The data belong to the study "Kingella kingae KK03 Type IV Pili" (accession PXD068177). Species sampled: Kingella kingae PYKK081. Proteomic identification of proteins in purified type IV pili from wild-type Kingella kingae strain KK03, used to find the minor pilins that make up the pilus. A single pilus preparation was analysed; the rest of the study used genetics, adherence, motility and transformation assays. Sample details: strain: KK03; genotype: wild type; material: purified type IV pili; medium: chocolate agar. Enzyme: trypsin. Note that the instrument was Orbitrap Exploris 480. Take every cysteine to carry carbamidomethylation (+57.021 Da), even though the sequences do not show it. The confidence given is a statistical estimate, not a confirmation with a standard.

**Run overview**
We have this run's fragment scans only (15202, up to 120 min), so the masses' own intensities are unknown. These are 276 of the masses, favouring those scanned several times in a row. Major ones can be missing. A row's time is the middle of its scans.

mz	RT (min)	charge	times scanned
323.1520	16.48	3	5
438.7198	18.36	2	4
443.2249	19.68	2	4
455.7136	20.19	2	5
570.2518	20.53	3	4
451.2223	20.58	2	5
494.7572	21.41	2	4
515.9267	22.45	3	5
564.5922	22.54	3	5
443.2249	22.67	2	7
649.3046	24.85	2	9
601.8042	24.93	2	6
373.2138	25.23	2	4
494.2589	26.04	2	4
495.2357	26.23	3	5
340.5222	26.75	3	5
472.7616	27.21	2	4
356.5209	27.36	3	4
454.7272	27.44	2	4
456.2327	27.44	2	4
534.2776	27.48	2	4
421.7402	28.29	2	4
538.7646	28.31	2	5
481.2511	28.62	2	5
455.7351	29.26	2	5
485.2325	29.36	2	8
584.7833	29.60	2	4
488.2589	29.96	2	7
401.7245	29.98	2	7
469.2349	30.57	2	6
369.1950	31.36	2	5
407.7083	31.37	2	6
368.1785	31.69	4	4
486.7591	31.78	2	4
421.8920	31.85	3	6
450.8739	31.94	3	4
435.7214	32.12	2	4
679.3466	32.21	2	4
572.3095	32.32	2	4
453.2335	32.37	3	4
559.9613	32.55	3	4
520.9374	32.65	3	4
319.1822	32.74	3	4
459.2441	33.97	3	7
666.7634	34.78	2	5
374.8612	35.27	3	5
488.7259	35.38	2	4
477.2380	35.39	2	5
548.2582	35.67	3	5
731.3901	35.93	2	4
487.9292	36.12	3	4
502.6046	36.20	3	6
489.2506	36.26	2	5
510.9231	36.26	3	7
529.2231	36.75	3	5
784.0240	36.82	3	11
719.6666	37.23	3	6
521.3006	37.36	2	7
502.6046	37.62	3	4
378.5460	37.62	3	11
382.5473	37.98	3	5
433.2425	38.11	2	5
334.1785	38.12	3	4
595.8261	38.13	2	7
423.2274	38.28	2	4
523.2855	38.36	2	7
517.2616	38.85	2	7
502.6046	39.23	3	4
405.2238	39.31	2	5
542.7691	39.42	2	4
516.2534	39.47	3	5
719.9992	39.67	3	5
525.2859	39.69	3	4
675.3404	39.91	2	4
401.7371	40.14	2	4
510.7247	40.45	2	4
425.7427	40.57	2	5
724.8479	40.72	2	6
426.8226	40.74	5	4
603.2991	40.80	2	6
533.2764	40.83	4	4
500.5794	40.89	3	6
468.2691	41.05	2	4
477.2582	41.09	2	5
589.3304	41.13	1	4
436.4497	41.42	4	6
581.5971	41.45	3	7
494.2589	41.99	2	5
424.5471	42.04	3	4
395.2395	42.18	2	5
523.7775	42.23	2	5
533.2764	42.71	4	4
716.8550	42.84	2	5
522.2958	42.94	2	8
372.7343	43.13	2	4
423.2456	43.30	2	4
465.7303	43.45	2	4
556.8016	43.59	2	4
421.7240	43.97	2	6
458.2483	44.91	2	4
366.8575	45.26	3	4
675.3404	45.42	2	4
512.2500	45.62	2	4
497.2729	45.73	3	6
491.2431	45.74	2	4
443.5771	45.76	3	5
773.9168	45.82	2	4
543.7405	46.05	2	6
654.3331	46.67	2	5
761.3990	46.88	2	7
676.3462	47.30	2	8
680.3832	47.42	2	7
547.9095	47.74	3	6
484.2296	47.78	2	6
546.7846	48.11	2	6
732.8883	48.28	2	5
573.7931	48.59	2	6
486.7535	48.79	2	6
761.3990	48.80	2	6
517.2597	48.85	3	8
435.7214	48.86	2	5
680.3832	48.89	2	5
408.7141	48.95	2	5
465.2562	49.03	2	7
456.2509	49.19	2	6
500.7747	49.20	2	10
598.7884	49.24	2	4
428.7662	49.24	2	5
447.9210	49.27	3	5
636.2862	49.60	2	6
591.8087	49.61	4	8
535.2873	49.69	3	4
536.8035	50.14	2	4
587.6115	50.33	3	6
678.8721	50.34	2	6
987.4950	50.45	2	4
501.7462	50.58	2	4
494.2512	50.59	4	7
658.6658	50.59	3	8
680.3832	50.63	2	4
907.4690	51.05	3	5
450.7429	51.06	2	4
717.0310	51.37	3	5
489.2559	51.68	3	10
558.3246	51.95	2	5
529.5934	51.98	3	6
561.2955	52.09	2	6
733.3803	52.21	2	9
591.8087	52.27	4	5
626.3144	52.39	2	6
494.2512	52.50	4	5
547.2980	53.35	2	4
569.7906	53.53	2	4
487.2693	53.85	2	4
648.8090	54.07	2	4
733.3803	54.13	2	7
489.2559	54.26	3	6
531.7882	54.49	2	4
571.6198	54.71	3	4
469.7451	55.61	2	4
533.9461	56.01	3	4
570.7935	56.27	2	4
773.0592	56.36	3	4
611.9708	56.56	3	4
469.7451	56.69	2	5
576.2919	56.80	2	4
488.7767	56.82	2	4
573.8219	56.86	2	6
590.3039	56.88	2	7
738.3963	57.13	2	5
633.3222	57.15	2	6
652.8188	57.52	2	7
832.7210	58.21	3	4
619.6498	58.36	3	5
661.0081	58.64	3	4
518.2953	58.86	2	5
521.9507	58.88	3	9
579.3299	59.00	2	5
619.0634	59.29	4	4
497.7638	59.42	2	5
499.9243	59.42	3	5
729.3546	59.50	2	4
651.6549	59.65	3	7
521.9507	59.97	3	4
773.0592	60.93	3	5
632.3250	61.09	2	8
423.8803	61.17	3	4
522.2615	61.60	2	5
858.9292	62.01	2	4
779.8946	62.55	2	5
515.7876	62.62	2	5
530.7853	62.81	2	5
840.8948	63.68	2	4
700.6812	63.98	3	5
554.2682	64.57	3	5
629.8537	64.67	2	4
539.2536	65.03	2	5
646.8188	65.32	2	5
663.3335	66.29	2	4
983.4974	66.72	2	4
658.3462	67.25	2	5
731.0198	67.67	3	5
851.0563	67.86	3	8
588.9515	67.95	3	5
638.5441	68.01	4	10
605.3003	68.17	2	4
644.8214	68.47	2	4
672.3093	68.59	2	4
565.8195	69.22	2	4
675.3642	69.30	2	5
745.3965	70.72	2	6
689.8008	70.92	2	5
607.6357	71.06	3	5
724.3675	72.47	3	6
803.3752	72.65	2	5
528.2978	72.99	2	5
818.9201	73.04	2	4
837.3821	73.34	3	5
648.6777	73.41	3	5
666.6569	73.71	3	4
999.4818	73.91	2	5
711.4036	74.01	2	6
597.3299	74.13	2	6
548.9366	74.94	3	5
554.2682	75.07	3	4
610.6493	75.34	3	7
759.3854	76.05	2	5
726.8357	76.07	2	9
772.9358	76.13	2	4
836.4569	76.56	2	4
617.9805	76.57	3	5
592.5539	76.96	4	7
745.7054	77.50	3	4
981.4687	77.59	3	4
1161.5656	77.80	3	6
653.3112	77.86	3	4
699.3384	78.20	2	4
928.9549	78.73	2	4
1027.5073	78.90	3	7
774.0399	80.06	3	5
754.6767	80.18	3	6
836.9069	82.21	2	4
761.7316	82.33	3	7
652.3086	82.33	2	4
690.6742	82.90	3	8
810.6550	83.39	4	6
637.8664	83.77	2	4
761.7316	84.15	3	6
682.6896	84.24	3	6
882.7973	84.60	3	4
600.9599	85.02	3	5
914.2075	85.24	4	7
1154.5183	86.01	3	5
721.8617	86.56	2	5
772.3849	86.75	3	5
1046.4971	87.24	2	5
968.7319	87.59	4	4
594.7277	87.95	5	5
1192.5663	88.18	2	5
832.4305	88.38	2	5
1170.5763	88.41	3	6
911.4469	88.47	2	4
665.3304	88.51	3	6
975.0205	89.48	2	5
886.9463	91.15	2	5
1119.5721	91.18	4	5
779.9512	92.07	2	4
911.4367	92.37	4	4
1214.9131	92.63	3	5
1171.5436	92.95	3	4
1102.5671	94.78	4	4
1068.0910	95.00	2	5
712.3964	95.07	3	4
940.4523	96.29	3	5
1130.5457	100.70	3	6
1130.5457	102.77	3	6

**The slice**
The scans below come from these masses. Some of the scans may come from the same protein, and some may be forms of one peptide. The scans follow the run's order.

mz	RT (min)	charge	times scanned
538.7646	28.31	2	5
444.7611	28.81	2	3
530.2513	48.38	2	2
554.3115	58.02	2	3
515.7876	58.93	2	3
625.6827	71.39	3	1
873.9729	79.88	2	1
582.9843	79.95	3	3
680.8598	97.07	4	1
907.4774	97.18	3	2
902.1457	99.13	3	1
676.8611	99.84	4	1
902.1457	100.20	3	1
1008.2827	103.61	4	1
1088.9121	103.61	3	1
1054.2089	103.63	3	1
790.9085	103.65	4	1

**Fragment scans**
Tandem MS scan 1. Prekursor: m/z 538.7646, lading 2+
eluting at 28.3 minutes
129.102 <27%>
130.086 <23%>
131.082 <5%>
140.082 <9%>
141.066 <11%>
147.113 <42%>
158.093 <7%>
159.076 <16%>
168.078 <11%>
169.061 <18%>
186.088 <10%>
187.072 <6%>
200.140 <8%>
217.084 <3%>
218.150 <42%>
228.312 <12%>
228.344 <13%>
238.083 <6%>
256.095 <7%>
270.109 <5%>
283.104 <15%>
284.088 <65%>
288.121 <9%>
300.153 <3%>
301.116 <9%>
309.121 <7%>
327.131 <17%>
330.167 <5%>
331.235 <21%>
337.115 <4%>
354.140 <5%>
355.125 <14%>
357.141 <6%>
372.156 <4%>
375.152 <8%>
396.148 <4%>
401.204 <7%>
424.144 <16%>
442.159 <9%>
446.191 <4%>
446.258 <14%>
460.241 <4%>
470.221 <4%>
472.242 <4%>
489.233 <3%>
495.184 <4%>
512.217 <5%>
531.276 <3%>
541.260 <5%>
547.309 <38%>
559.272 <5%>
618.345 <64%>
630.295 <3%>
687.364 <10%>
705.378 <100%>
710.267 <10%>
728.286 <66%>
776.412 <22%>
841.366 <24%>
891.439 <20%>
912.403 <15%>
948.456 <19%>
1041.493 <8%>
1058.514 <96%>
Best hit: QGDASATDLAK
Assignment confidence: 99%
Alternatives: n/a
From: Cytolysin RtxA (rtxA, A1YKW7)
Identified fragments: y(1) 147.113 | y(2) 218.150 | y(3) 331.235 | y(4) 446.258 | y(5) 547.309 | y(6) 618.345 | y(7) 705.378 | y(8) 776.412 | y(9) 891.439 | y(10) 948.456 | b(2) 186.088 | b(3) 301.116 | b(4) 372.156 | y(1)-H2O 129.102 | y(1)-NH3 130.086 | y(2)-H2O 200.140 | y(7)-H2O 687.364 | b(2)-H2O 168.078 | b(2)-NH3 169.061 | b(3)-H2O 283.104 | b(3)-NH3 284.088 | b(4)-H2O 354.140 | b(4)-NH3 355.125 | b(5)-NH3 442.159 | b(6)-H2O 512.217 | b(8)-H2O 728.286 | b(9)-H2O 841.366 | b(10)-H2O 912.403 | a(2) 158.093 | int(AS-CO) 131.082 | int(AS-H2O) 141.066 | int(AS) 159.076 | int(DA) 187.072 | int(TD) 217.084 | int(ATD-H2O) 270.109 | int(ATD) 288.121 | int(DLA) 300.153 | int(TDL) 330.167 | int(SATD) 375.152 | int(ATDL) 401.204

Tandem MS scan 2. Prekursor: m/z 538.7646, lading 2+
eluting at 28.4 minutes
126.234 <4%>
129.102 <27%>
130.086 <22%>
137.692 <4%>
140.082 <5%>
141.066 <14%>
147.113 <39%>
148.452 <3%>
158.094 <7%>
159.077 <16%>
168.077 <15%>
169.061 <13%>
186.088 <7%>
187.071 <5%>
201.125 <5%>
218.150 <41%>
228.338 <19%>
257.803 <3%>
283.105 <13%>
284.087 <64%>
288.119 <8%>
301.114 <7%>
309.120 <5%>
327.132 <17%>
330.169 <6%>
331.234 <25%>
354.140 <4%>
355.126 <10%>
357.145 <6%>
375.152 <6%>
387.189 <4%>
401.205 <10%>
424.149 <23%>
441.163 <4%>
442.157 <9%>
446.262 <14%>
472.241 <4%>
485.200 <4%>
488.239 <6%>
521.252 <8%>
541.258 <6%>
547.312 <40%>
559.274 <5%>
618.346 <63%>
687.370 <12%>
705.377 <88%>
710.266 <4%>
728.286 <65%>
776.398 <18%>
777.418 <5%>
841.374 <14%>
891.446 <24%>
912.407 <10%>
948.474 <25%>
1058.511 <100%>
The same precursor as scan 1 and at about the same time. Shared peaks include that scan's y(2), y(3), y(4), y(5), y(6), y(7), y(9) and y(10).
Best hit: QGDASATDLAK
Assignment confidence: 99%
Alternatives: n/a
From: Cytolysin RtxA (rtxA, A1YKW7)
Identified fragments: y(1) 147.113 | y(2) 218.150 | y(3) 331.234 | y(4) 446.262 | y(5) 547.312 | y(6) 618.346 | y(7) 705.377 | y(9) 891.446 | y(10) 948.474 | b(2) 186.088 | b(3) 301.114 | y(1)-H2O 129.102 | y(1)-NH3 130.086 | y(2)-NH3 201.125 | y(7)-H2O 687.370 | b(2)-H2O 168.077 | b(2)-NH3 169.061 | b(3)-H2O 283.105 | b(3)-NH3 284.087 | b(4)-H2O 354.140 | b(4)-NH3 355.126 | b(5)-NH3 442.157 | b(8)-H2O 728.286 | b(9)-H2O 841.374 | b(10)-H2O 912.407 | a(2) 158.094 | int(AS-H2O) 141.066 | int(AS) 159.077 | int(DA) 187.071 | int(ATD) 288.119 | int(TDL) 330.169 | int(SATD) 375.152 | int(ATDL) 401.205

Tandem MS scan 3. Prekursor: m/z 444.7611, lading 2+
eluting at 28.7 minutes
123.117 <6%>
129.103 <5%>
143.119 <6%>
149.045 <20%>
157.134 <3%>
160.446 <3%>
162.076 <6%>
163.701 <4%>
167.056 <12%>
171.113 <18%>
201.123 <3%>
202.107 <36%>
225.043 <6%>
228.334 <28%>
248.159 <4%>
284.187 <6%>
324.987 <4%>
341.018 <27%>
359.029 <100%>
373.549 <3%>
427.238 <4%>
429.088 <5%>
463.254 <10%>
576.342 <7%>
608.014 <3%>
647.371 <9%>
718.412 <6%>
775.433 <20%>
Best hit: LGAAISQTK
Assignment confidence: 99%
Alternatives: n/a
From: Cytolysin RtxA (rtxA, A1YKW7)
Identified fragments: y(2) 248.159 | y(4) 463.254 | y(5) 576.342 | y(6) 647.371 | y(7) 718.412 | y(8) 775.433 | b(2) 171.113 | y(1)-H2O 129.103 | a(2) 143.119

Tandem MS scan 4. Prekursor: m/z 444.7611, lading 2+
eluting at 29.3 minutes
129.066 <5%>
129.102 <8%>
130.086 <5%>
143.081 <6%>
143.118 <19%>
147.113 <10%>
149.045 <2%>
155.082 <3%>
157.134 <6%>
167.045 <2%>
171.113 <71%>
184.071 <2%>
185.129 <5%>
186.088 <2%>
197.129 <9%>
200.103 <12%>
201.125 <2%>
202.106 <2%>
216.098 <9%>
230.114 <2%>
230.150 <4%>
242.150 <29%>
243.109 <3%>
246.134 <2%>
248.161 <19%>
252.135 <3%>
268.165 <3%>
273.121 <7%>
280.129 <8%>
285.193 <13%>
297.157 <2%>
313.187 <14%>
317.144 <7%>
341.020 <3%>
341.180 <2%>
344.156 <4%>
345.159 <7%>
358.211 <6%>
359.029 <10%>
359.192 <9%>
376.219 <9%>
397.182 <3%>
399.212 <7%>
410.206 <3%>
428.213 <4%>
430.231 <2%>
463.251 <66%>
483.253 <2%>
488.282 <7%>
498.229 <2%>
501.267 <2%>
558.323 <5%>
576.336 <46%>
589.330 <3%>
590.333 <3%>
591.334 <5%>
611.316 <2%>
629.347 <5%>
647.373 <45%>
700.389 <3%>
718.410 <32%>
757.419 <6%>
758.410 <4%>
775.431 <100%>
The same precursor as scan 3. The peaks in common include that scan's b(2), y(2), y(4), y(5), y(6), y(7) and y(8).
Best hit: LGAAISQTK
Assignment confidence: 99%
Alternatives: n/a
From: Cytolysin RtxA (rtxA, A1YKW7)
Identified fragments: y(1) 147.113 | y(2) 248.161 | y(3) 376.219 | y(4) 463.251 | y(5) 576.336 | y(6) 647.373 | y(7) 718.410 | y(8) 775.431 | b(2) 171.113 | b(3) 242.150 | b(4) 313.187 | y(1)-H2O 129.102 | y(1)-NH3 130.086 | y(2)-H2O 230.150 | y(3)-H2O 358.211 | y(3)-NH3 359.192 | y(5)-H2O 558.323 | y(8)-H2O 757.419 | y(8)-NH3 758.410 | a(2) 143.118 | a(4) 285.193 | int(GA) 129.066 | int(AA) 143.081 | int(AI-CO) 157.134 | int(AI) 185.129 | int(GAA) 200.103 | int(IS) 201.125 | int(SQ) 216.098 | int(QT) 230.114 | int(SQT) 317.144 | int(ISQT) 430.231

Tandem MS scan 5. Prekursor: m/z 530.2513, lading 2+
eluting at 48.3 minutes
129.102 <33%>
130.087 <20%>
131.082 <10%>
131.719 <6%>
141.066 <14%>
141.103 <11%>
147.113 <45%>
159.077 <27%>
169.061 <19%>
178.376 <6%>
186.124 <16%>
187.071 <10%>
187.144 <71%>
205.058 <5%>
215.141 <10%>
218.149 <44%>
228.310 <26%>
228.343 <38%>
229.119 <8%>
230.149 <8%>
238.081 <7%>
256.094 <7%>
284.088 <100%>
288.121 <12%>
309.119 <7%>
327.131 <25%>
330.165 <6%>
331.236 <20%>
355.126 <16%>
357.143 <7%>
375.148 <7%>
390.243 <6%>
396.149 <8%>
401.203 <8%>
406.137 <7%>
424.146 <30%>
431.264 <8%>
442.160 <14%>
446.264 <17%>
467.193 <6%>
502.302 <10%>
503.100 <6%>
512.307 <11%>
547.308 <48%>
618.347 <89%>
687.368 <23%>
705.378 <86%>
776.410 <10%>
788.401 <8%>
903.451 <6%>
Against scan 1, the neutral mass is about 17.03 Da lighter. The peaks in common include that scan's y(1), y(2), y(3), y(4), y(5), y(6), y(7) and y(8). Shifted by that mass: that scan's b(2) to 169.061, b(3) to 284.088, b(4) to 355.126.
Best hit: [Gln->pyro-Glu]-QGDASATDLAK
Assignment confidence: 99%
Alternatives: n/a
From: Cytolysin RtxA (rtxA, A1YKW7)
Identified fragments: y(1) 147.113 | y(2) 218.149 | y(3) 331.236 | y(4) 446.264 | y(5) 547.308 | y(6) 618.347 | y(7) 705.378 | y(8) 776.410 | b(2) 169.061 | b(3) 284.088 | b(4) 355.126 | b(5) 442.160 | y(1)-H2O 129.102 | y(1)-NH3 130.087 | y(7)-H2O 687.368 | b(5)-H2O 424.146 | a(2) 141.066 | a(3) 256.094 | a(4) 327.131 | int(AS-CO) 131.082 | int(AS) 159.077 | int(DA) 187.071 | int(DL) 229.119 | int(ATD) 288.121 | int(TDL) 330.165 | int(ATDL) 401.203

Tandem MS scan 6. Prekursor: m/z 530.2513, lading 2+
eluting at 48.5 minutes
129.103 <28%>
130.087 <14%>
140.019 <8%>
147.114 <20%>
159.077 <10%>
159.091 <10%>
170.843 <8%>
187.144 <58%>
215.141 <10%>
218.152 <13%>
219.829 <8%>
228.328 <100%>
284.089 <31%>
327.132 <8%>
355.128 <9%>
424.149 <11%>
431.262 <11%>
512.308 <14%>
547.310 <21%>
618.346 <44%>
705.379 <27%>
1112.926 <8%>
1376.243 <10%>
The same precursor as scan 5 and at about the same time. Shared peaks include scan 5's b(3), b(4), y(1), y(2), y(5), y(6) and y(7).
Best hit: [Gln->pyro-Glu]-QGDASATDLAK
Assignment confidence: 99%
Alternatives: n/a
From: Cytolysin RtxA (rtxA, A1YKW7)
Identified fragments: y(1) 147.114 | y(2) 218.152 | y(5) 547.310 | y(6) 618.346 | y(7) 705.379 | b(3) 284.089 | b(4) 355.128 | y(1)-H2O 129.103 | y(1)-NH3 130.087 | b(5)-H2O 424.149 | a(4) 327.132

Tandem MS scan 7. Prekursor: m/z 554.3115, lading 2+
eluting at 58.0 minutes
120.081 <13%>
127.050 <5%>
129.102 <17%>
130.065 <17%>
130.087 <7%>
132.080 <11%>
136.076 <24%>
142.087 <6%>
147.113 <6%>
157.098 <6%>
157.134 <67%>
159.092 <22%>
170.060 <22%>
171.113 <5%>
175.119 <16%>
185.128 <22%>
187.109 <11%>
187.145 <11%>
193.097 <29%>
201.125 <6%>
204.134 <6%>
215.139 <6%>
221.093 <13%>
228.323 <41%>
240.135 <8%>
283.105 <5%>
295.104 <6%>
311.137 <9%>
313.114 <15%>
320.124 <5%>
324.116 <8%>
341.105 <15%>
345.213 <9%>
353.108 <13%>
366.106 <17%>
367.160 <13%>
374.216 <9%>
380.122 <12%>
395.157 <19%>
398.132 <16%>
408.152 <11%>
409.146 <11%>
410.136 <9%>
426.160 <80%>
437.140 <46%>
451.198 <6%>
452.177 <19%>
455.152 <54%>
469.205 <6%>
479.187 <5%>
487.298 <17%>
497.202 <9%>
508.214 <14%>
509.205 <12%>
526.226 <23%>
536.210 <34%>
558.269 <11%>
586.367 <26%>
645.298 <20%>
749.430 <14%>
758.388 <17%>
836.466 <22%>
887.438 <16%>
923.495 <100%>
Best hit: AISSYVLAQR
Assignment confidence: 99%
Alternatives: n/a
From: Cytolysin RtxA (rtxA, A1YKW7)
Identified fragments: y(1) 175.119 | y(3) 374.216 | y(4) 487.298 | y(5) 586.367 | y(6) 749.430 | y(7) 836.466 | y(8) 923.495 | b(2) 185.128 | a(2) 157.134 | imm(Y) 136.076

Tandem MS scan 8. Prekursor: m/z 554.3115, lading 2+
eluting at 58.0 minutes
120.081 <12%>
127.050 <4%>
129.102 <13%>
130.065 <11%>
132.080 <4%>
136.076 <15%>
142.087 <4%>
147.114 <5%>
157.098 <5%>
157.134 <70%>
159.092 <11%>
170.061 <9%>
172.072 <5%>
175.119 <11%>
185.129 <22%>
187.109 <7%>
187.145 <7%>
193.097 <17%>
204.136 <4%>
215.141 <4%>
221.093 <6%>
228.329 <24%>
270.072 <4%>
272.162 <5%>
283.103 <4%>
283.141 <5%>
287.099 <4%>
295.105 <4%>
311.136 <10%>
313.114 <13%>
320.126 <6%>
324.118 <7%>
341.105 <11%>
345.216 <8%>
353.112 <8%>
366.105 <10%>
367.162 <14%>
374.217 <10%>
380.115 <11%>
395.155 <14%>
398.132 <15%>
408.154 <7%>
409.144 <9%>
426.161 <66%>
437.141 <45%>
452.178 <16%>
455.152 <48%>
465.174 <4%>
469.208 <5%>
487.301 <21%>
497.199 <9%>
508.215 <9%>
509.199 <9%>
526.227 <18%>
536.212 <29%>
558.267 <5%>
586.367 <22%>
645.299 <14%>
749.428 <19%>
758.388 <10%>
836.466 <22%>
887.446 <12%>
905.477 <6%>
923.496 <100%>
Same precursor as scan 7 and at about the same time. Recurring here: scan 7's b(2), y(1), y(3), y(4), y(5), y(6), y(7) and y(8).
Best hit: AISSYVLAQR
Assignment confidence: 99%
Alternatives: n/a
From: Cytolysin RtxA (rtxA, A1YKW7)
Identified fragments: y(1) 175.119 | y(3) 374.217 | y(4) 487.301 | y(5) 586.367 | y(6) 749.428 | y(7) 836.466 | y(8) 923.496 | b(2) 185.129 | b(3) 272.162 | y(8)-H2O 905.477 | a(2) 157.134 | imm(Y) 136.076

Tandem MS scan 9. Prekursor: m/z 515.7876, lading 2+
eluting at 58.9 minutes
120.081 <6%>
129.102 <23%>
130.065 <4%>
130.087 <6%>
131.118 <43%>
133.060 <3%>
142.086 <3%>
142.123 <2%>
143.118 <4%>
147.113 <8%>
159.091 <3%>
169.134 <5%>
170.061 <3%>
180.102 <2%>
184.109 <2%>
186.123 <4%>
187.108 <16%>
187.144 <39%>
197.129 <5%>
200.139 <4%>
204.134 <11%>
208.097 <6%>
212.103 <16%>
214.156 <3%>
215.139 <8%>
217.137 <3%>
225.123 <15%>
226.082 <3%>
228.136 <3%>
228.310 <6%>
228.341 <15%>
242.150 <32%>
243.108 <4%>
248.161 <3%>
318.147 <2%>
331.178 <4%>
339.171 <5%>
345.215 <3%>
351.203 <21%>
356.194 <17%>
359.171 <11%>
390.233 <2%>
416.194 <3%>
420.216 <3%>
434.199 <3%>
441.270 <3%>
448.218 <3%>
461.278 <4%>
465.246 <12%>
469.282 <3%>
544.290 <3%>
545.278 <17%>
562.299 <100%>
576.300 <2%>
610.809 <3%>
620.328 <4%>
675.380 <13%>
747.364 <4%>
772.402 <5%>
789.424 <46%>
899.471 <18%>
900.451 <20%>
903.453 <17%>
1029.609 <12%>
Best hit: LQNLPNFGK
Assignment confidence: 99%
Alternatives: n/a
From: Cytolysin RtxA (rtxA, A1YKW7)
Identified fragments: y(1) 147.113 | y(2) 204.134 | y(3) 351.203 | y(4) 465.246 | y(5) 562.299 | y(6) 675.380 | y(7) 789.424 | b(2) 242.150 | b(3) 356.194 | b(4) 469.282 | y(1)-H2O 129.102 | y(1)-NH3 130.087 | y(2)-H2O 186.123 | y(2)-NH3 187.108 | y(4)-NH3 448.218 | y(5)-NH3 545.278 | y(7)-NH3 772.402 | y(8)-NH3 900.451 | b(2)-NH3 225.123 | b(3)-NH3 339.171 | a(2) 214.156 | int(PN-CO) 184.109 | int(NL-CO) 200.139 | int(PN) 212.103 | int(NL) 228.136 | int(QN) 243.108 | int(PNF) 359.171 | int(PNFG) 416.194 | imm(F) 120.081

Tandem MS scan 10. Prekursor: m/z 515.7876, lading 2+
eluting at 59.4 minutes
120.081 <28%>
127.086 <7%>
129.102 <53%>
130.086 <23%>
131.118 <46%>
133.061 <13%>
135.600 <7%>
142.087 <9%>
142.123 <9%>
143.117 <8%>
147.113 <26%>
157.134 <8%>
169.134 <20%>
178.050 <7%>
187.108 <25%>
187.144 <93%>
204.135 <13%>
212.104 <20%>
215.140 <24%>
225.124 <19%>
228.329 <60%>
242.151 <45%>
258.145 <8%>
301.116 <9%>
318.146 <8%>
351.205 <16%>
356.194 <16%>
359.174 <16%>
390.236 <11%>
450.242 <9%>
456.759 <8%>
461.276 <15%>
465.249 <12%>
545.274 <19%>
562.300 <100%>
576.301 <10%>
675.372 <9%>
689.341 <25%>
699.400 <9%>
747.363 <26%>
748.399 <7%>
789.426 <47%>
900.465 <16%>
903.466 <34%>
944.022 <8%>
Same precursor as scan 9. Shared peaks include scan 9's b(2), b(3), y(1), y(2), y(3), y(4), y(5) and y(7).
Best hit: LQNLPNFGK
Assignment confidence: 99%
Alternatives: n/a
From: Cytolysin RtxA (rtxA, A1YKW7)
Identified fragments: y(1) 147.113 | y(2) 204.135 | y(3) 351.205 | y(4) 465.249 | y(5) 562.300 | y(7) 789.426 | b(2) 242.151 | b(3) 356.194 | y(1)-H2O 129.102 | y(1)-NH3 130.086 | y(2)-NH3 187.108 | y(5)-NH3 545.274 | y(8)-NH3 900.465 | b(2)-NH3 225.124 | int(PN) 212.104 | int(PNF) 359.174 | imm(F) 120.081

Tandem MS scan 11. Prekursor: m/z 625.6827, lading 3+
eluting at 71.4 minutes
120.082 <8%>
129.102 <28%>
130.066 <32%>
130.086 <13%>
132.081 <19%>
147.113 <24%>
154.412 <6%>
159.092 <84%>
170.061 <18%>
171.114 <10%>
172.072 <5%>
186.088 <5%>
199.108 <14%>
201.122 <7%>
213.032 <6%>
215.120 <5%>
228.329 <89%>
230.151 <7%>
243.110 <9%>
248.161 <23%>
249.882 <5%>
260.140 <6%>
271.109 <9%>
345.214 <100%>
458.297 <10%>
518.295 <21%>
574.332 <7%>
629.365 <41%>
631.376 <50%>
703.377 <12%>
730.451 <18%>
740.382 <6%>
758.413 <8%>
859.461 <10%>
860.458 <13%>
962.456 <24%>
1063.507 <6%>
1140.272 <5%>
Best hit: KVAAGFELSNQVIGNVTK
Assignment confidence: 90%
Alternatives: n/a
From: Cytolysin RtxA (rtxA, A1YKW7)
Identified fragments: y(1) 147.113 | y(2) 248.161 | y(5) 518.295 | y(6) 631.376 | y(7) 730.451 | b(6) 574.332 | b(7) 703.377 | y(1)-H2O 129.102 | y(1)-NH3 130.086 | y(2)-H2O 230.151 | imm(F) 120.082

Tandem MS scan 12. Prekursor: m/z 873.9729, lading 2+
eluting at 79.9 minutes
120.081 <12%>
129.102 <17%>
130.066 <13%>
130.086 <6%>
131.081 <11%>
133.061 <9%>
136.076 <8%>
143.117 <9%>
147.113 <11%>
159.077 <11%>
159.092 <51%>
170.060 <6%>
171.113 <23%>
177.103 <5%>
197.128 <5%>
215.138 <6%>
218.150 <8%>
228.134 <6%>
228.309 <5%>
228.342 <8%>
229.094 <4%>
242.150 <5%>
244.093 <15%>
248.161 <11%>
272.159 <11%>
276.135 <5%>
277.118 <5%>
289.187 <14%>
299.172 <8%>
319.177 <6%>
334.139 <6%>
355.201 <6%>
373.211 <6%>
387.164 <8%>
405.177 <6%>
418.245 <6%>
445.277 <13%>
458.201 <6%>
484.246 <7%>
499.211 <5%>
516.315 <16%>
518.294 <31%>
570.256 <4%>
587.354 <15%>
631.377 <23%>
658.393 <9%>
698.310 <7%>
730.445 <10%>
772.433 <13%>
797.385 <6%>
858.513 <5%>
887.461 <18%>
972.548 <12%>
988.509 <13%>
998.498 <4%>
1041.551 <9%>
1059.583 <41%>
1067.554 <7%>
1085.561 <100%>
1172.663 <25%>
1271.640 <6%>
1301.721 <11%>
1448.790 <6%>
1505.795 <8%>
Compared with scan 11, the neutral mass is about 128.10 Da lighter. Recurring here: scan 11's y(1), y(2), y(5), y(6) and y(7).
Best hit: VAAGFELSNQVIGNVTK
Assignment confidence: 99%
Alternatives: n/a
From: Cytolysin RtxA (rtxA, A1YKW7)
Identified fragments: y(1) 147.113 | y(2) 248.161 | y(5) 518.294 | y(6) 631.377 | y(7) 730.445 | y(8) 858.513 | y(9) 972.548 | y(10) 1059.583 | y(11) 1172.663 | y(12) 1301.721 | y(13) 1448.790 | y(14) 1505.795 | b(2) 171.113 | b(3) 242.150 | b(4) 299.172 | y(1)-H2O 129.102 | y(1)-NH3 130.086 | a(2) 143.117 | int(AGF) 276.135 | int(GFE) 334.139 | int(AGFE) 405.177 | imm(F) 120.081

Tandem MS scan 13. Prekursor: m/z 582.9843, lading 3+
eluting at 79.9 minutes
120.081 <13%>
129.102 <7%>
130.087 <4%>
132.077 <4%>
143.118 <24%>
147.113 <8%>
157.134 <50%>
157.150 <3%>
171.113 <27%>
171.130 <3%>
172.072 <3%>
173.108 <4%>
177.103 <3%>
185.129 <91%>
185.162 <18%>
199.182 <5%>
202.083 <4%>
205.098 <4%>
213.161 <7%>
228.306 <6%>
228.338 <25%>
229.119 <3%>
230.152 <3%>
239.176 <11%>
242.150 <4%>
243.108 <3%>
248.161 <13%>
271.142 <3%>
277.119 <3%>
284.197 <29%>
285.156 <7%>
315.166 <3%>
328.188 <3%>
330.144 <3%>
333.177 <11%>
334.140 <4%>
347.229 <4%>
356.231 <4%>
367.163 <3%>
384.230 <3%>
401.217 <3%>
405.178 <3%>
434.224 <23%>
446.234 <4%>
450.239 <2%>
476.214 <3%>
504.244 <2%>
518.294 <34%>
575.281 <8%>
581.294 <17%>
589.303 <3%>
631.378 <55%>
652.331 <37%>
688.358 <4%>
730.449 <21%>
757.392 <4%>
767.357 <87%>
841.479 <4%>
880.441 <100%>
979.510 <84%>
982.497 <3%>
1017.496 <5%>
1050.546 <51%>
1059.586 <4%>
Same neutral mass as scan 12, in a different charge state and at about the same time. Recurring here: that scan's b(2), b(3), y(1), y(2), y(5), y(6), y(7) and y(10).
Best hit: VAAGFELSNQVIGNVTK
Assignment confidence: 99%
Alternatives: n/a
From: Cytolysin RtxA (rtxA, A1YKW7)
Identified fragments: y(1) 147.113 | y(2) 248.161 | y(3) 347.229 | y(5) 518.294 | y(6) 631.378 | y(7) 730.449 | y(10) 1059.586 | b(2) 171.113 | b(3) 242.150 | b(5) 446.234 | b(6) 575.281 | b(7) 688.358 | b(10) 1017.496 | y(1)-H2O 129.102 | y(1)-NH3 130.087 | y(2)-H2O 230.152 | y(8)-NH3 841.479 | b(8)-H2O 757.392 | a(2) 143.118 | int(GNV) 271.142 | int(IGN) 285.156 | int(LSN) 315.166 | int(SNQ) 330.144 | int(GFE) 334.140 | int(AGFE) 405.178 | imm(F) 120.081
Likely co-fragmented peptide: IAVLDAFTGEK, charge 2, m/z 582.32; its peaks: b(2) 185.129 | b(3) 284.197 | y(3) 333.177 | y(4) 434.224 | y(5) 581.294 | y(6) 652.331 | y(7) 767.357 | y(8) 880.441 | y(9) 979.510 | y(10) 1050.546

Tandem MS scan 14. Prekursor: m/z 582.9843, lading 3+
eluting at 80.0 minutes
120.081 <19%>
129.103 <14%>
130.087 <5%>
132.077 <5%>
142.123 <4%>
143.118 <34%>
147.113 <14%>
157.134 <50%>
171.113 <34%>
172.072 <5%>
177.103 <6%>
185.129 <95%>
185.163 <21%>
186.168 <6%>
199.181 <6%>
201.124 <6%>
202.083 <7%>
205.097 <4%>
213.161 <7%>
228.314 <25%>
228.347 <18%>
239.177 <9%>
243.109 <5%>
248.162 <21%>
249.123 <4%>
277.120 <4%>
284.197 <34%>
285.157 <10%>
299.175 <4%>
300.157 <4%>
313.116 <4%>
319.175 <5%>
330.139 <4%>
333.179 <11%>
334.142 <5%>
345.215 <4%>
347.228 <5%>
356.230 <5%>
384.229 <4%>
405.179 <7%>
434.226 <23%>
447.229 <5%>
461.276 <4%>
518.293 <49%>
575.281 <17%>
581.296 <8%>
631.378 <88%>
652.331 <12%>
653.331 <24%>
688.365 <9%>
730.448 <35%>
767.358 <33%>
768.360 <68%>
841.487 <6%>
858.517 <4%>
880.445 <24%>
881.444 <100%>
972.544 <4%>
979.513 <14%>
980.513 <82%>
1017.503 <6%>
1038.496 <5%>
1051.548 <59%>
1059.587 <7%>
Same precursor as scan 13 and at about the same time. The peaks in common include scan 13's b(10), y(1), y(2), y(3), y(5), y(6), y(7) and y(10).
Best hit: VAAGFELSNQVIGNVTK
Assignment confidence: 99%
Alternatives: n/a
From: Cytolysin RtxA (rtxA, A1YKW7)
Identified fragments: y(1) 147.113 | y(2) 248.162 | y(3) 347.228 | y(4) 461.276 | y(5) 518.293 | y(6) 631.378 | y(7) 730.448 | y(8) 858.517 | y(9) 972.544 | y(10) 1059.587 | b(2) 171.113 | b(4) 299.175 | b(6) 575.281 | b(7) 688.365 | b(10) 1017.503 | y(1)-H2O 129.103 | y(1)-NH3 130.087 | y(8)-NH3 841.487 | a(2) 143.118 | int(IGN) 285.157 | int(SNQ) 330.139 | int(GFE) 334.142 | int(AGFE) 405.179 | imm(F) 120.081
Likely co-fragmented peptide: IAVLDAFTGEK, charge 2, m/z 582.32; its peaks: b(2) 185.129 | b(3) 284.197 | y(3) 333.179 | y(4) 434.226 | y(5) 581.296 | y(6) 652.331 | y(7) 767.358 | y(8) 880.445 | y(9) 979.513

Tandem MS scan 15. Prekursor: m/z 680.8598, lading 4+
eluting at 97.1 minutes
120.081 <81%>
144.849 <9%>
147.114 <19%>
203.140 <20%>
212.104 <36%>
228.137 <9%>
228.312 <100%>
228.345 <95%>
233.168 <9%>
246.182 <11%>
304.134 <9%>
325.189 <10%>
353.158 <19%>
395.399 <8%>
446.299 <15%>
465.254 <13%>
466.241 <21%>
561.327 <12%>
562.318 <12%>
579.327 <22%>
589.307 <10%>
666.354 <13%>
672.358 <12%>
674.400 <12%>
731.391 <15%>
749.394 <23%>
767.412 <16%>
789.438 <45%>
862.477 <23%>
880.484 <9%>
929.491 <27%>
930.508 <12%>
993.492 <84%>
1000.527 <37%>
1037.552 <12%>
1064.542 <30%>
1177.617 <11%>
Best hit: TNHILSTLSSFLGTALAGM[Oxidation]DLDSLVK
Assignment confidence: 99%
Alternatives: n/a
From: Cytolysin RtxA (rtxA, A1YKW7)
Identified fragments: y(1) 147.114 | y(2) 246.182 | y(4) 446.299 | y(5) 561.327 | y(6) 674.400 | y(7) 789.438 | y(9) 993.492 | y(10) 1064.542 | y(11) 1177.617 | y(11)++ 589.307 | b(3) 353.158 | b(4) 466.241 | b(5) 579.327 | b(6) 666.354 | b(7) 767.412 | b(8) 880.484 | y(9)-CH4SO 929.491 | y(10)-CH4SO 1000.527 | b(7)-H2O 749.394 | b(8)-H2O 862.477 | imm(F) 120.081

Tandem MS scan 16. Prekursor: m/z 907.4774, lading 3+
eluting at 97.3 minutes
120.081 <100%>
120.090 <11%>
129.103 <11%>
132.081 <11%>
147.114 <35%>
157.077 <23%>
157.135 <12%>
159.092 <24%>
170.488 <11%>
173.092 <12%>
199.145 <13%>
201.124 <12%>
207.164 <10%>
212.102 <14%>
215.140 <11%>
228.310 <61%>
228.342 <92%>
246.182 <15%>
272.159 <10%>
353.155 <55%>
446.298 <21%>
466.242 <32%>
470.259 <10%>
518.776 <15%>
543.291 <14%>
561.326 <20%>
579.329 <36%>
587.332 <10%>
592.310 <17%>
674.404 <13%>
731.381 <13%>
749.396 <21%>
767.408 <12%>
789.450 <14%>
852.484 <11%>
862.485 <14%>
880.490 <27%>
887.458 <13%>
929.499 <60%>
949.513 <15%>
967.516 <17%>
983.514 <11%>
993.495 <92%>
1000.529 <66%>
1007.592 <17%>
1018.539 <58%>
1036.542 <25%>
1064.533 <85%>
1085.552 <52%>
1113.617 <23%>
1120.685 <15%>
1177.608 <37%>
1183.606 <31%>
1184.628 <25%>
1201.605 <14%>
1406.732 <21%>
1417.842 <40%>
The same neutral mass as scan 15, in a different charge state and at about the same time. Shared peaks include that scan's y(2), y(4), y(5), y(6), y(7), y(9), y(10) and y(11).
Best hit: TNHILSTLSSFLGTALAGM[Oxidation]DLDSLVK
Assignment confidence: 99%
Alternatives: n/a
From: Cytolysin RtxA (rtxA, A1YKW7)
Identified fragments: y(1) 147.114 | y(2) 246.182 | y(4) 446.298 | y(5) 561.326 | y(6) 674.404 | y(7) 789.450 | y(9) 993.495 | y(10) 1064.533 | y(11) 1177.608 | y(14) 1406.732 | y(23)++ 1184.628 | b(3) 353.155 | b(4) 466.242 | b(5) 579.329 | b(7) 767.408 | b(8) 880.490 | b(9) 967.516 | b(11) 1201.605 | y(1)-H2O 129.103 | y(4)-NH3++ 215.140 | y(5)-H2O++ 272.159 | y(9)-CH4SO 929.499 | y(10)-CH4SO 1000.529 | y(11)-CH4SO 1113.617 | b(7)-H2O 749.396 | b(8)-H2O 862.485 | b(9)-H2O 949.513 | b(10)-H2O 1036.542 | b(10)-H2O++ 518.776 | b(11)-H2O 1183.606 | b(11)-H2O++ 592.310 | int(TA) 173.092 | int(LS) 201.124 | imm(F) 120.081

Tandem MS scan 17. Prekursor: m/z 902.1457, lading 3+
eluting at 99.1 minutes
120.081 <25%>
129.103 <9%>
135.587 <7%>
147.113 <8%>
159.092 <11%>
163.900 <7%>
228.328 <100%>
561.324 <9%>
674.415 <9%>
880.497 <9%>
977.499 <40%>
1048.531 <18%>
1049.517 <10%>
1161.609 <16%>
Relative to scan 15, the neutral mass is about 15.99 Da lighter. The peaks in common include that scan's b(8), y(1), y(5) and y(6). Moved by the same mass: scan 15's y(9) to 977.499, y(10) to 1048.531, y(11) to 1161.609.
Best hit: TNHILSTLSSFLGTALAGMDLDSLVK
Assignment confidence: 90%
Alternatives: n/a
From: Cytolysin RtxA (rtxA, A1YKW7)
Identified fragments: y(1) 147.113 | y(5) 561.324 | y(6) 674.415 | y(9) 977.499 | y(10) 1048.531 | y(11) 1161.609 | b(8) 880.497 | y(1)-H2O 129.103 | imm(F) 120.081

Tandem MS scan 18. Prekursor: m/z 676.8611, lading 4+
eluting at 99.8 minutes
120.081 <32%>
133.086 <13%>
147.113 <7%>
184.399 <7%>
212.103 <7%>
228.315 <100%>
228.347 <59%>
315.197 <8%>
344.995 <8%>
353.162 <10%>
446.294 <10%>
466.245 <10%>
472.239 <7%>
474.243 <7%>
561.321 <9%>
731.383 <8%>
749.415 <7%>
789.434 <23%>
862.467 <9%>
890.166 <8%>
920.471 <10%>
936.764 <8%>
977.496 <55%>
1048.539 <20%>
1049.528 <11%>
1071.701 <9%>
The same neutral mass as scan 17, in a different charge state. Recurring here: that scan's y(1), y(5), y(9) and y(10).
Best hit: TNHILSTLSSFLGTALAGMDLDSLVK
Assignment confidence: 90%
Alternatives: n/a
From: Cytolysin RtxA (rtxA, A1YKW7)
Identified fragments: y(1) 147.113 | y(4) 446.294 | y(5) 561.321 | y(7) 789.434 | y(8) 920.471 | y(9) 977.496 | y(10) 1048.539 | b(3) 353.162 | b(4) 466.245 | b(8)-H2O 862.467 | imm(F) 120.081

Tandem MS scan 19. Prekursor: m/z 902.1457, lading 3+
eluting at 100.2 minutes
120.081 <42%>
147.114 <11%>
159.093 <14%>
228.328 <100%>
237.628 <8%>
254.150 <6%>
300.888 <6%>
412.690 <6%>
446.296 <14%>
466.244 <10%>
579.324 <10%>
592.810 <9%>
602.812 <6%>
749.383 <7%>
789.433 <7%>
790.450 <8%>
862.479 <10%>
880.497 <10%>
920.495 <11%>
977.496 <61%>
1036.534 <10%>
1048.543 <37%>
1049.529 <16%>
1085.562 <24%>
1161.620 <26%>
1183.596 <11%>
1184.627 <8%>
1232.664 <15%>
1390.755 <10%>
Same precursor as scan 17. The peaks in common include that scan's b(8), y(1), y(9), y(10) and y(11).
Best hit: TNHILSTLSSFLGTALAGMDLDSLVK
Assignment confidence: 90%
Alternatives: n/a
From: Cytolysin RtxA (rtxA, A1YKW7)
Identified fragments: y(1) 147.114 | y(4) 446.296 | y(7) 789.433 | y(9) 977.496 | y(10) 1048.543 | y(11) 1161.620 | y(12) 1232.664 | b(4) 466.244 | b(5) 579.324 | b(8) 880.497 | b(7)-H2O 749.383 | b(8)-H2O 862.479 | b(10)-H2O 1036.534 | b(11)-H2O 1183.596 | b(11)-NH3++ 592.810 | imm(F) 120.081

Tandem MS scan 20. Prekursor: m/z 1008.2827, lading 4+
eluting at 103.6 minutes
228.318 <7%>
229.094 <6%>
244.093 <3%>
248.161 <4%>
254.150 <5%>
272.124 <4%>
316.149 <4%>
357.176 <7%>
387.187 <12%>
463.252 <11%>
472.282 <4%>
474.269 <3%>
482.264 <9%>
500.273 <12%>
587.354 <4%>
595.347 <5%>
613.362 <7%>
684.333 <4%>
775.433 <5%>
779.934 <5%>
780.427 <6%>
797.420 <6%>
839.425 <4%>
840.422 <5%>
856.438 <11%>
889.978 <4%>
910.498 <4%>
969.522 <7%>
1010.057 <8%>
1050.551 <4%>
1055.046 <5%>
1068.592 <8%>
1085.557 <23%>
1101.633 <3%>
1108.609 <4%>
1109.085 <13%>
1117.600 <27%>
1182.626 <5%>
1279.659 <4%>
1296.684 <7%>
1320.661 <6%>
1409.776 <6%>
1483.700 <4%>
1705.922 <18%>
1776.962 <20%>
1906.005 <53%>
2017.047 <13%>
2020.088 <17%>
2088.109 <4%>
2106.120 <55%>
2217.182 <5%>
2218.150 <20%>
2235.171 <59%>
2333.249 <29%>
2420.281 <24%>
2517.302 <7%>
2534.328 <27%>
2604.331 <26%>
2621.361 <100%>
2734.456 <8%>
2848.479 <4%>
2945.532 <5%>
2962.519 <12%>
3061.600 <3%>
Compared with scan 3, the neutral mass is about 3141.59 Da heavier. Shared peaks include that scan's y(2), y(4) and y(8).
Best hit: ASLDLINELVNNISNSVQSIEAFSEQLGRLGAAISQTK
Assignment confidence: 99%
Alternatives: n/a
From: Cytolysin RtxA (rtxA, A1YKW7)
Identified fragments: y(2) 248.161 | y(4) 463.252 | y(8) 775.433 | y(11) 1101.633 | y(15)++ 779.934 | y(16) 1705.922 | y(17) 1776.962 | y(18) 1906.005 | y(19)++ 1010.057 | y(20) 2106.120 | y(21)++ 1117.600 | y(22) 2333.249 | y(23) 2420.281 | y(24) 2534.328 | y(25) 2621.361 | y(26) 2734.456 | y(27) 2848.479 | y(28) 2962.519 | y(29) 3061.600 | b(4) 387.187 | b(5) 500.273 | b(6) 613.362 | b(8) 856.438 | b(9) 969.522 | b(10) 1068.592 | b(11) 1182.626 | b(12) 1296.684 | b(13) 1409.776 | y(20)-H2O 2088.109 | y(21)-NH3 2217.182 | y(21)-NH3++ 1109.085 | y(24)-NH3 2517.302 | y(25)-NH3 2604.331 | y(28)-NH3 2945.532 | b(3)-H2O 254.150 | b(5)-H2O 482.264 | b(6)-H2O 595.347 | b(8)-NH3 839.425 | b(12)-NH3 1279.659 | int(NN) 229.094 | int(NE) 244.093 | int(SLD) 316.149 | int(INE) 357.176

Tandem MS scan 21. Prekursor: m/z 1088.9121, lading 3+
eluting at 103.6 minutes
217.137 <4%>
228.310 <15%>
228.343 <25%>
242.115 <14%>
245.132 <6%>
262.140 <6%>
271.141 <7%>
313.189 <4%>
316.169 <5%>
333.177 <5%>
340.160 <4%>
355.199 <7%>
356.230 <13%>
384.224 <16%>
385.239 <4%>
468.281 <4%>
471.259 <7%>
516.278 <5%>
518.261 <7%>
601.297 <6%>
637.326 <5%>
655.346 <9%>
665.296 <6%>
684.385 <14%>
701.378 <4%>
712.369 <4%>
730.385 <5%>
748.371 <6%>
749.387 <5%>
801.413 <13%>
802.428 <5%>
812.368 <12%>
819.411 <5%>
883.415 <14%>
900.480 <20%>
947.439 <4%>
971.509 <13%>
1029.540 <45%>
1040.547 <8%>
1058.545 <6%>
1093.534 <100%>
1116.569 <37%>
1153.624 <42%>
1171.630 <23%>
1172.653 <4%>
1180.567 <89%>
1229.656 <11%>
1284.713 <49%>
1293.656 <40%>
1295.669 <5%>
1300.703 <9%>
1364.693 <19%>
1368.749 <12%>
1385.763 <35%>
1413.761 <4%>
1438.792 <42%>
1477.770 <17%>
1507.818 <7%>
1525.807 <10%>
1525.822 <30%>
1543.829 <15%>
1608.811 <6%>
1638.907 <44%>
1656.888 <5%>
Best hit: AAAGLSTTGAVASLITASIMLAISPLAFM[Oxidation]NAADK
Assignment confidence: 99%
Alternatives: n/a
From: Cytolysin RtxA (rtxA, A1YKW7)
Identified fragments: y(2) 262.140 | y(3) 333.177 | y(5) 518.261 | y(6) 665.296 | y(7) 812.368 | y(8) 883.415 | y(10) 1093.534 | y(11) 1180.567 | y(12) 1293.656 | y(13) 1364.693 | y(14) 1477.770 | y(15) 1608.811 | b(4) 271.141 | b(5) 384.224 | b(6) 471.259 | b(9) 730.385 | b(10) 801.413 | b(11) 900.480 | b(12) 971.509 | b(13) 1058.545 | b(14) 1171.630 | b(15) 1284.713 | b(16) 1385.763 | b(18) 1543.829 | b(19) 1656.888 | y(6)-CH4SO 601.297 | y(10)-CH4SO 1029.540 | y(11)-CH4SO 1116.569 | y(12)-CH4SO 1229.656 | b(8)-H2O 655.346 | b(9)-H2O 712.369 | b(13)-H2O 1040.547 | b(14)-H2O 1153.624 | b(17)-H2O 1438.792 | b(18)-H2O 1525.822 | b(19)-H2O 1638.907 | a(5) 356.230 | int(IM-CO) 217.137 | int(IM) 245.132 | int(AAGL) 313.189 | int(MLA) 316.169

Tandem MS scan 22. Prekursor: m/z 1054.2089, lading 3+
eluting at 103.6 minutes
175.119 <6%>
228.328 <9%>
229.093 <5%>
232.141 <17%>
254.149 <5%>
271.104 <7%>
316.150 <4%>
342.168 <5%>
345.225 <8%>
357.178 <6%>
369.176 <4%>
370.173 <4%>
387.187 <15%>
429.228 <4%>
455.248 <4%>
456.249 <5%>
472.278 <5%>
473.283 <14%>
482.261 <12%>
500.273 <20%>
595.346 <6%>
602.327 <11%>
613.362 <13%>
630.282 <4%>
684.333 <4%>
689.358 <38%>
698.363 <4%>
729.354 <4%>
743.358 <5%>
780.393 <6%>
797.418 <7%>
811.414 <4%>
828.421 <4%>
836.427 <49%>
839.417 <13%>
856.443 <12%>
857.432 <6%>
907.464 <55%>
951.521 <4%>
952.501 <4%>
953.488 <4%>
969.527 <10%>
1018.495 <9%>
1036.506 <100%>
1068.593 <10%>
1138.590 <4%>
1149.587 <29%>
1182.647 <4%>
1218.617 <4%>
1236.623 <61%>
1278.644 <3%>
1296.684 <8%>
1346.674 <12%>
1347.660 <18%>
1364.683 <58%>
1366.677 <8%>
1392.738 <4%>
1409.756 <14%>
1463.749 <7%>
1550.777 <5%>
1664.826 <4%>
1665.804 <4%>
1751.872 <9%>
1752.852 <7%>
Compared with scan 20, this peptide measures about 869.50 Da lighter. Shared peaks include scan 20's b(5), b(6), b(8), b(9), b(10), b(11), b(12) and b(13). Moved by the same mass: that scan's y(11) to 232.141 (y(2) here), y(16) to 836.427 (y(7) here), y(17) to 907.464 (y(8) here), y(18) to 1036.506 (y(9) here), y(20) to 1236.623 (y(11) here).
Best hit: ASLDLINELVNNISNSVQSIEAFSEQLGR
Assignment confidence: 99%
Alternatives: n/a
From: Cytolysin RtxA (rtxA, A1YKW7)
Identified fragments: y(1) 175.119 | y(2) 232.141 | y(3) 345.225 | y(4) 473.283 | y(5) 602.327 | y(6) 689.358 | y(7) 836.427 | y(8) 907.464 | y(9) 1036.506 | y(10) 1149.587 | y(11) 1236.623 | y(12) 1364.683 | y(13) 1463.749 | y(14) 1550.777 | y(15) 1664.826 | y(16) 1751.872 | b(4) 387.187 | b(5) 500.273 | b(6) 613.362 | b(8) 856.443 | b(9) 969.527 | b(10) 1068.593 | b(11) 1182.647 | b(12) 1296.684 | b(13) 1409.756 | y(9)-H2O 1018.495 | y(11)-H2O 1218.617 | y(12)-H2O 1346.674 | y(12)-NH3 1347.660 | b(3)-H2O 254.149 | b(4)-H2O 369.176 | b(5)-H2O 482.261 | b(6)-H2O 595.346 | b(8)-NH3 839.417 | b(9)-H2O 951.521 | b(9)-NH3 952.501 | b(13)-NH3 1392.738 | a(5) 472.278 | int(NN) 229.093 | int(SLD) 316.150 | int(INE) 357.178 | int(DLIN) 456.249

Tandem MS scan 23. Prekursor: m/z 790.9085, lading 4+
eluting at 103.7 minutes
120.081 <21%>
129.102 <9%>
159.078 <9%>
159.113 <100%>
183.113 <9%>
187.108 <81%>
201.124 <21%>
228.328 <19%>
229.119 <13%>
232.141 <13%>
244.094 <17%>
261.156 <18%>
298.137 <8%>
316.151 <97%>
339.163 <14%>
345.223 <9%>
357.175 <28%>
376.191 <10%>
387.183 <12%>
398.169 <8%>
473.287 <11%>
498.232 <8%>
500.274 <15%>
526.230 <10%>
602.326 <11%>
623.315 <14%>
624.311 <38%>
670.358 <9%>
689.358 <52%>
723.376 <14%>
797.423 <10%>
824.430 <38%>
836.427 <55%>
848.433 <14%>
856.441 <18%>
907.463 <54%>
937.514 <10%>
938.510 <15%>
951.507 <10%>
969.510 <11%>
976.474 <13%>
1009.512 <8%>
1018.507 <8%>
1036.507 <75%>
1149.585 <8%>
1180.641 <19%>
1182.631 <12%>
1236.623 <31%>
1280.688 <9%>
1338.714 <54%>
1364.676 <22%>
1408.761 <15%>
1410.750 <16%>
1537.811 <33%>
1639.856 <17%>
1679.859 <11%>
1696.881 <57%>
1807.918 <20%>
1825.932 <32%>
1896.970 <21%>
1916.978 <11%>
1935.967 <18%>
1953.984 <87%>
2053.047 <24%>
Same neutral mass as scan 22, at another charge and at about the same time. Shared peaks include scan 22's y(5), y(6), y(7), y(8), y(9), y(10), y(11) and y(12).
Best hit: ASLDLINELVNNISNSVQSIEAFSEQLGR
Assignment confidence: 99%
Alternatives: n/a
From: Cytolysin RtxA (rtxA, A1YKW7)
Identified fragments: y(2) 232.141 | y(3) 345.223 | y(4) 473.287 | y(5) 602.326 | y(6) 689.358 | y(7) 836.427 | y(8) 907.463 | y(9) 1036.507 | y(10) 1149.585 | y(11) 1236.623 | y(12) 1364.676 | b(2) 159.078 | b(4) 387.183 | b(5) 500.274 | b(8) 856.441 | b(9) 969.510 | b(11) 1182.631 | y(9)-H2O 1018.507 | y(13)-H2O++ 723.376 | b(9)-H2O 951.507 | b(16)-H2O 1679.859 | int(SLD-H2O) 298.137 | int(SLD) 316.151 | int(INE) 357.175 | imm(F) 120.081

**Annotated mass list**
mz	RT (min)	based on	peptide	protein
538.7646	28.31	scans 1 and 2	QGDASATDLAK	rtxA
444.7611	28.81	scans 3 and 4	LGAAISQTK	rtxA
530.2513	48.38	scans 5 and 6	[Gln->pyro-Glu]-QGDASATDLAK	rtxA
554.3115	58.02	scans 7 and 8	AISSYVLAQR	rtxA
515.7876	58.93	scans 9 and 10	LQNLPNFGK	rtxA
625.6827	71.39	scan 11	KVAAGFELSNQVIGNVTK	rtxA
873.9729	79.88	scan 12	VAAGFELSNQVIGNVTK	rtxA
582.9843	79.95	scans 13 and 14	VAAGFELSNQVIGNVTK	rtxA
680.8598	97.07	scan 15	TNHILSTLSSFLGTALAGM[Oxidation]DLDSLVK	rtxA
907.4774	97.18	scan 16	TNHILSTLSSFLGTALAGM[Oxidation]DLDSLVK	rtxA
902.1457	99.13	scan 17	TNHILSTLSSFLGTALAGMDLDSLVK	rtxA
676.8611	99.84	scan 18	TNHILSTLSSFLGTALAGMDLDSLVK	rtxA
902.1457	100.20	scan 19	TNHILSTLSSFLGTALAGMDLDSLVK	rtxA
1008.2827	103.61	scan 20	ASLDLINELVNNISNSVQSIEAFSEQLGRLGAAISQTK	rtxA
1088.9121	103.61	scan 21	AAAGLSTTGAVASLITASIMLAISPLAFM[Oxidation]NAADK	rtxA
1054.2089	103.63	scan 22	ASLDLINELVNNISNSVQSIEAFSEQLGR	rtxA
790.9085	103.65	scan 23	ASLDLINELVNNISNSVQSIEAFSEQLGR	rtxA

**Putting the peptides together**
- Scans 1, 2, 3, 4, 5, 6, 7, 8, 9, 10, 11, 12, 13, 14, 15, 16, 17, 18, 19, 20, 21, 22 and 23: 10 peptides of Cytolysin RtxA (rtxA, A1YKW7). These scans cover residues 141-215, 224-232 and 263-324 of its 956 residues.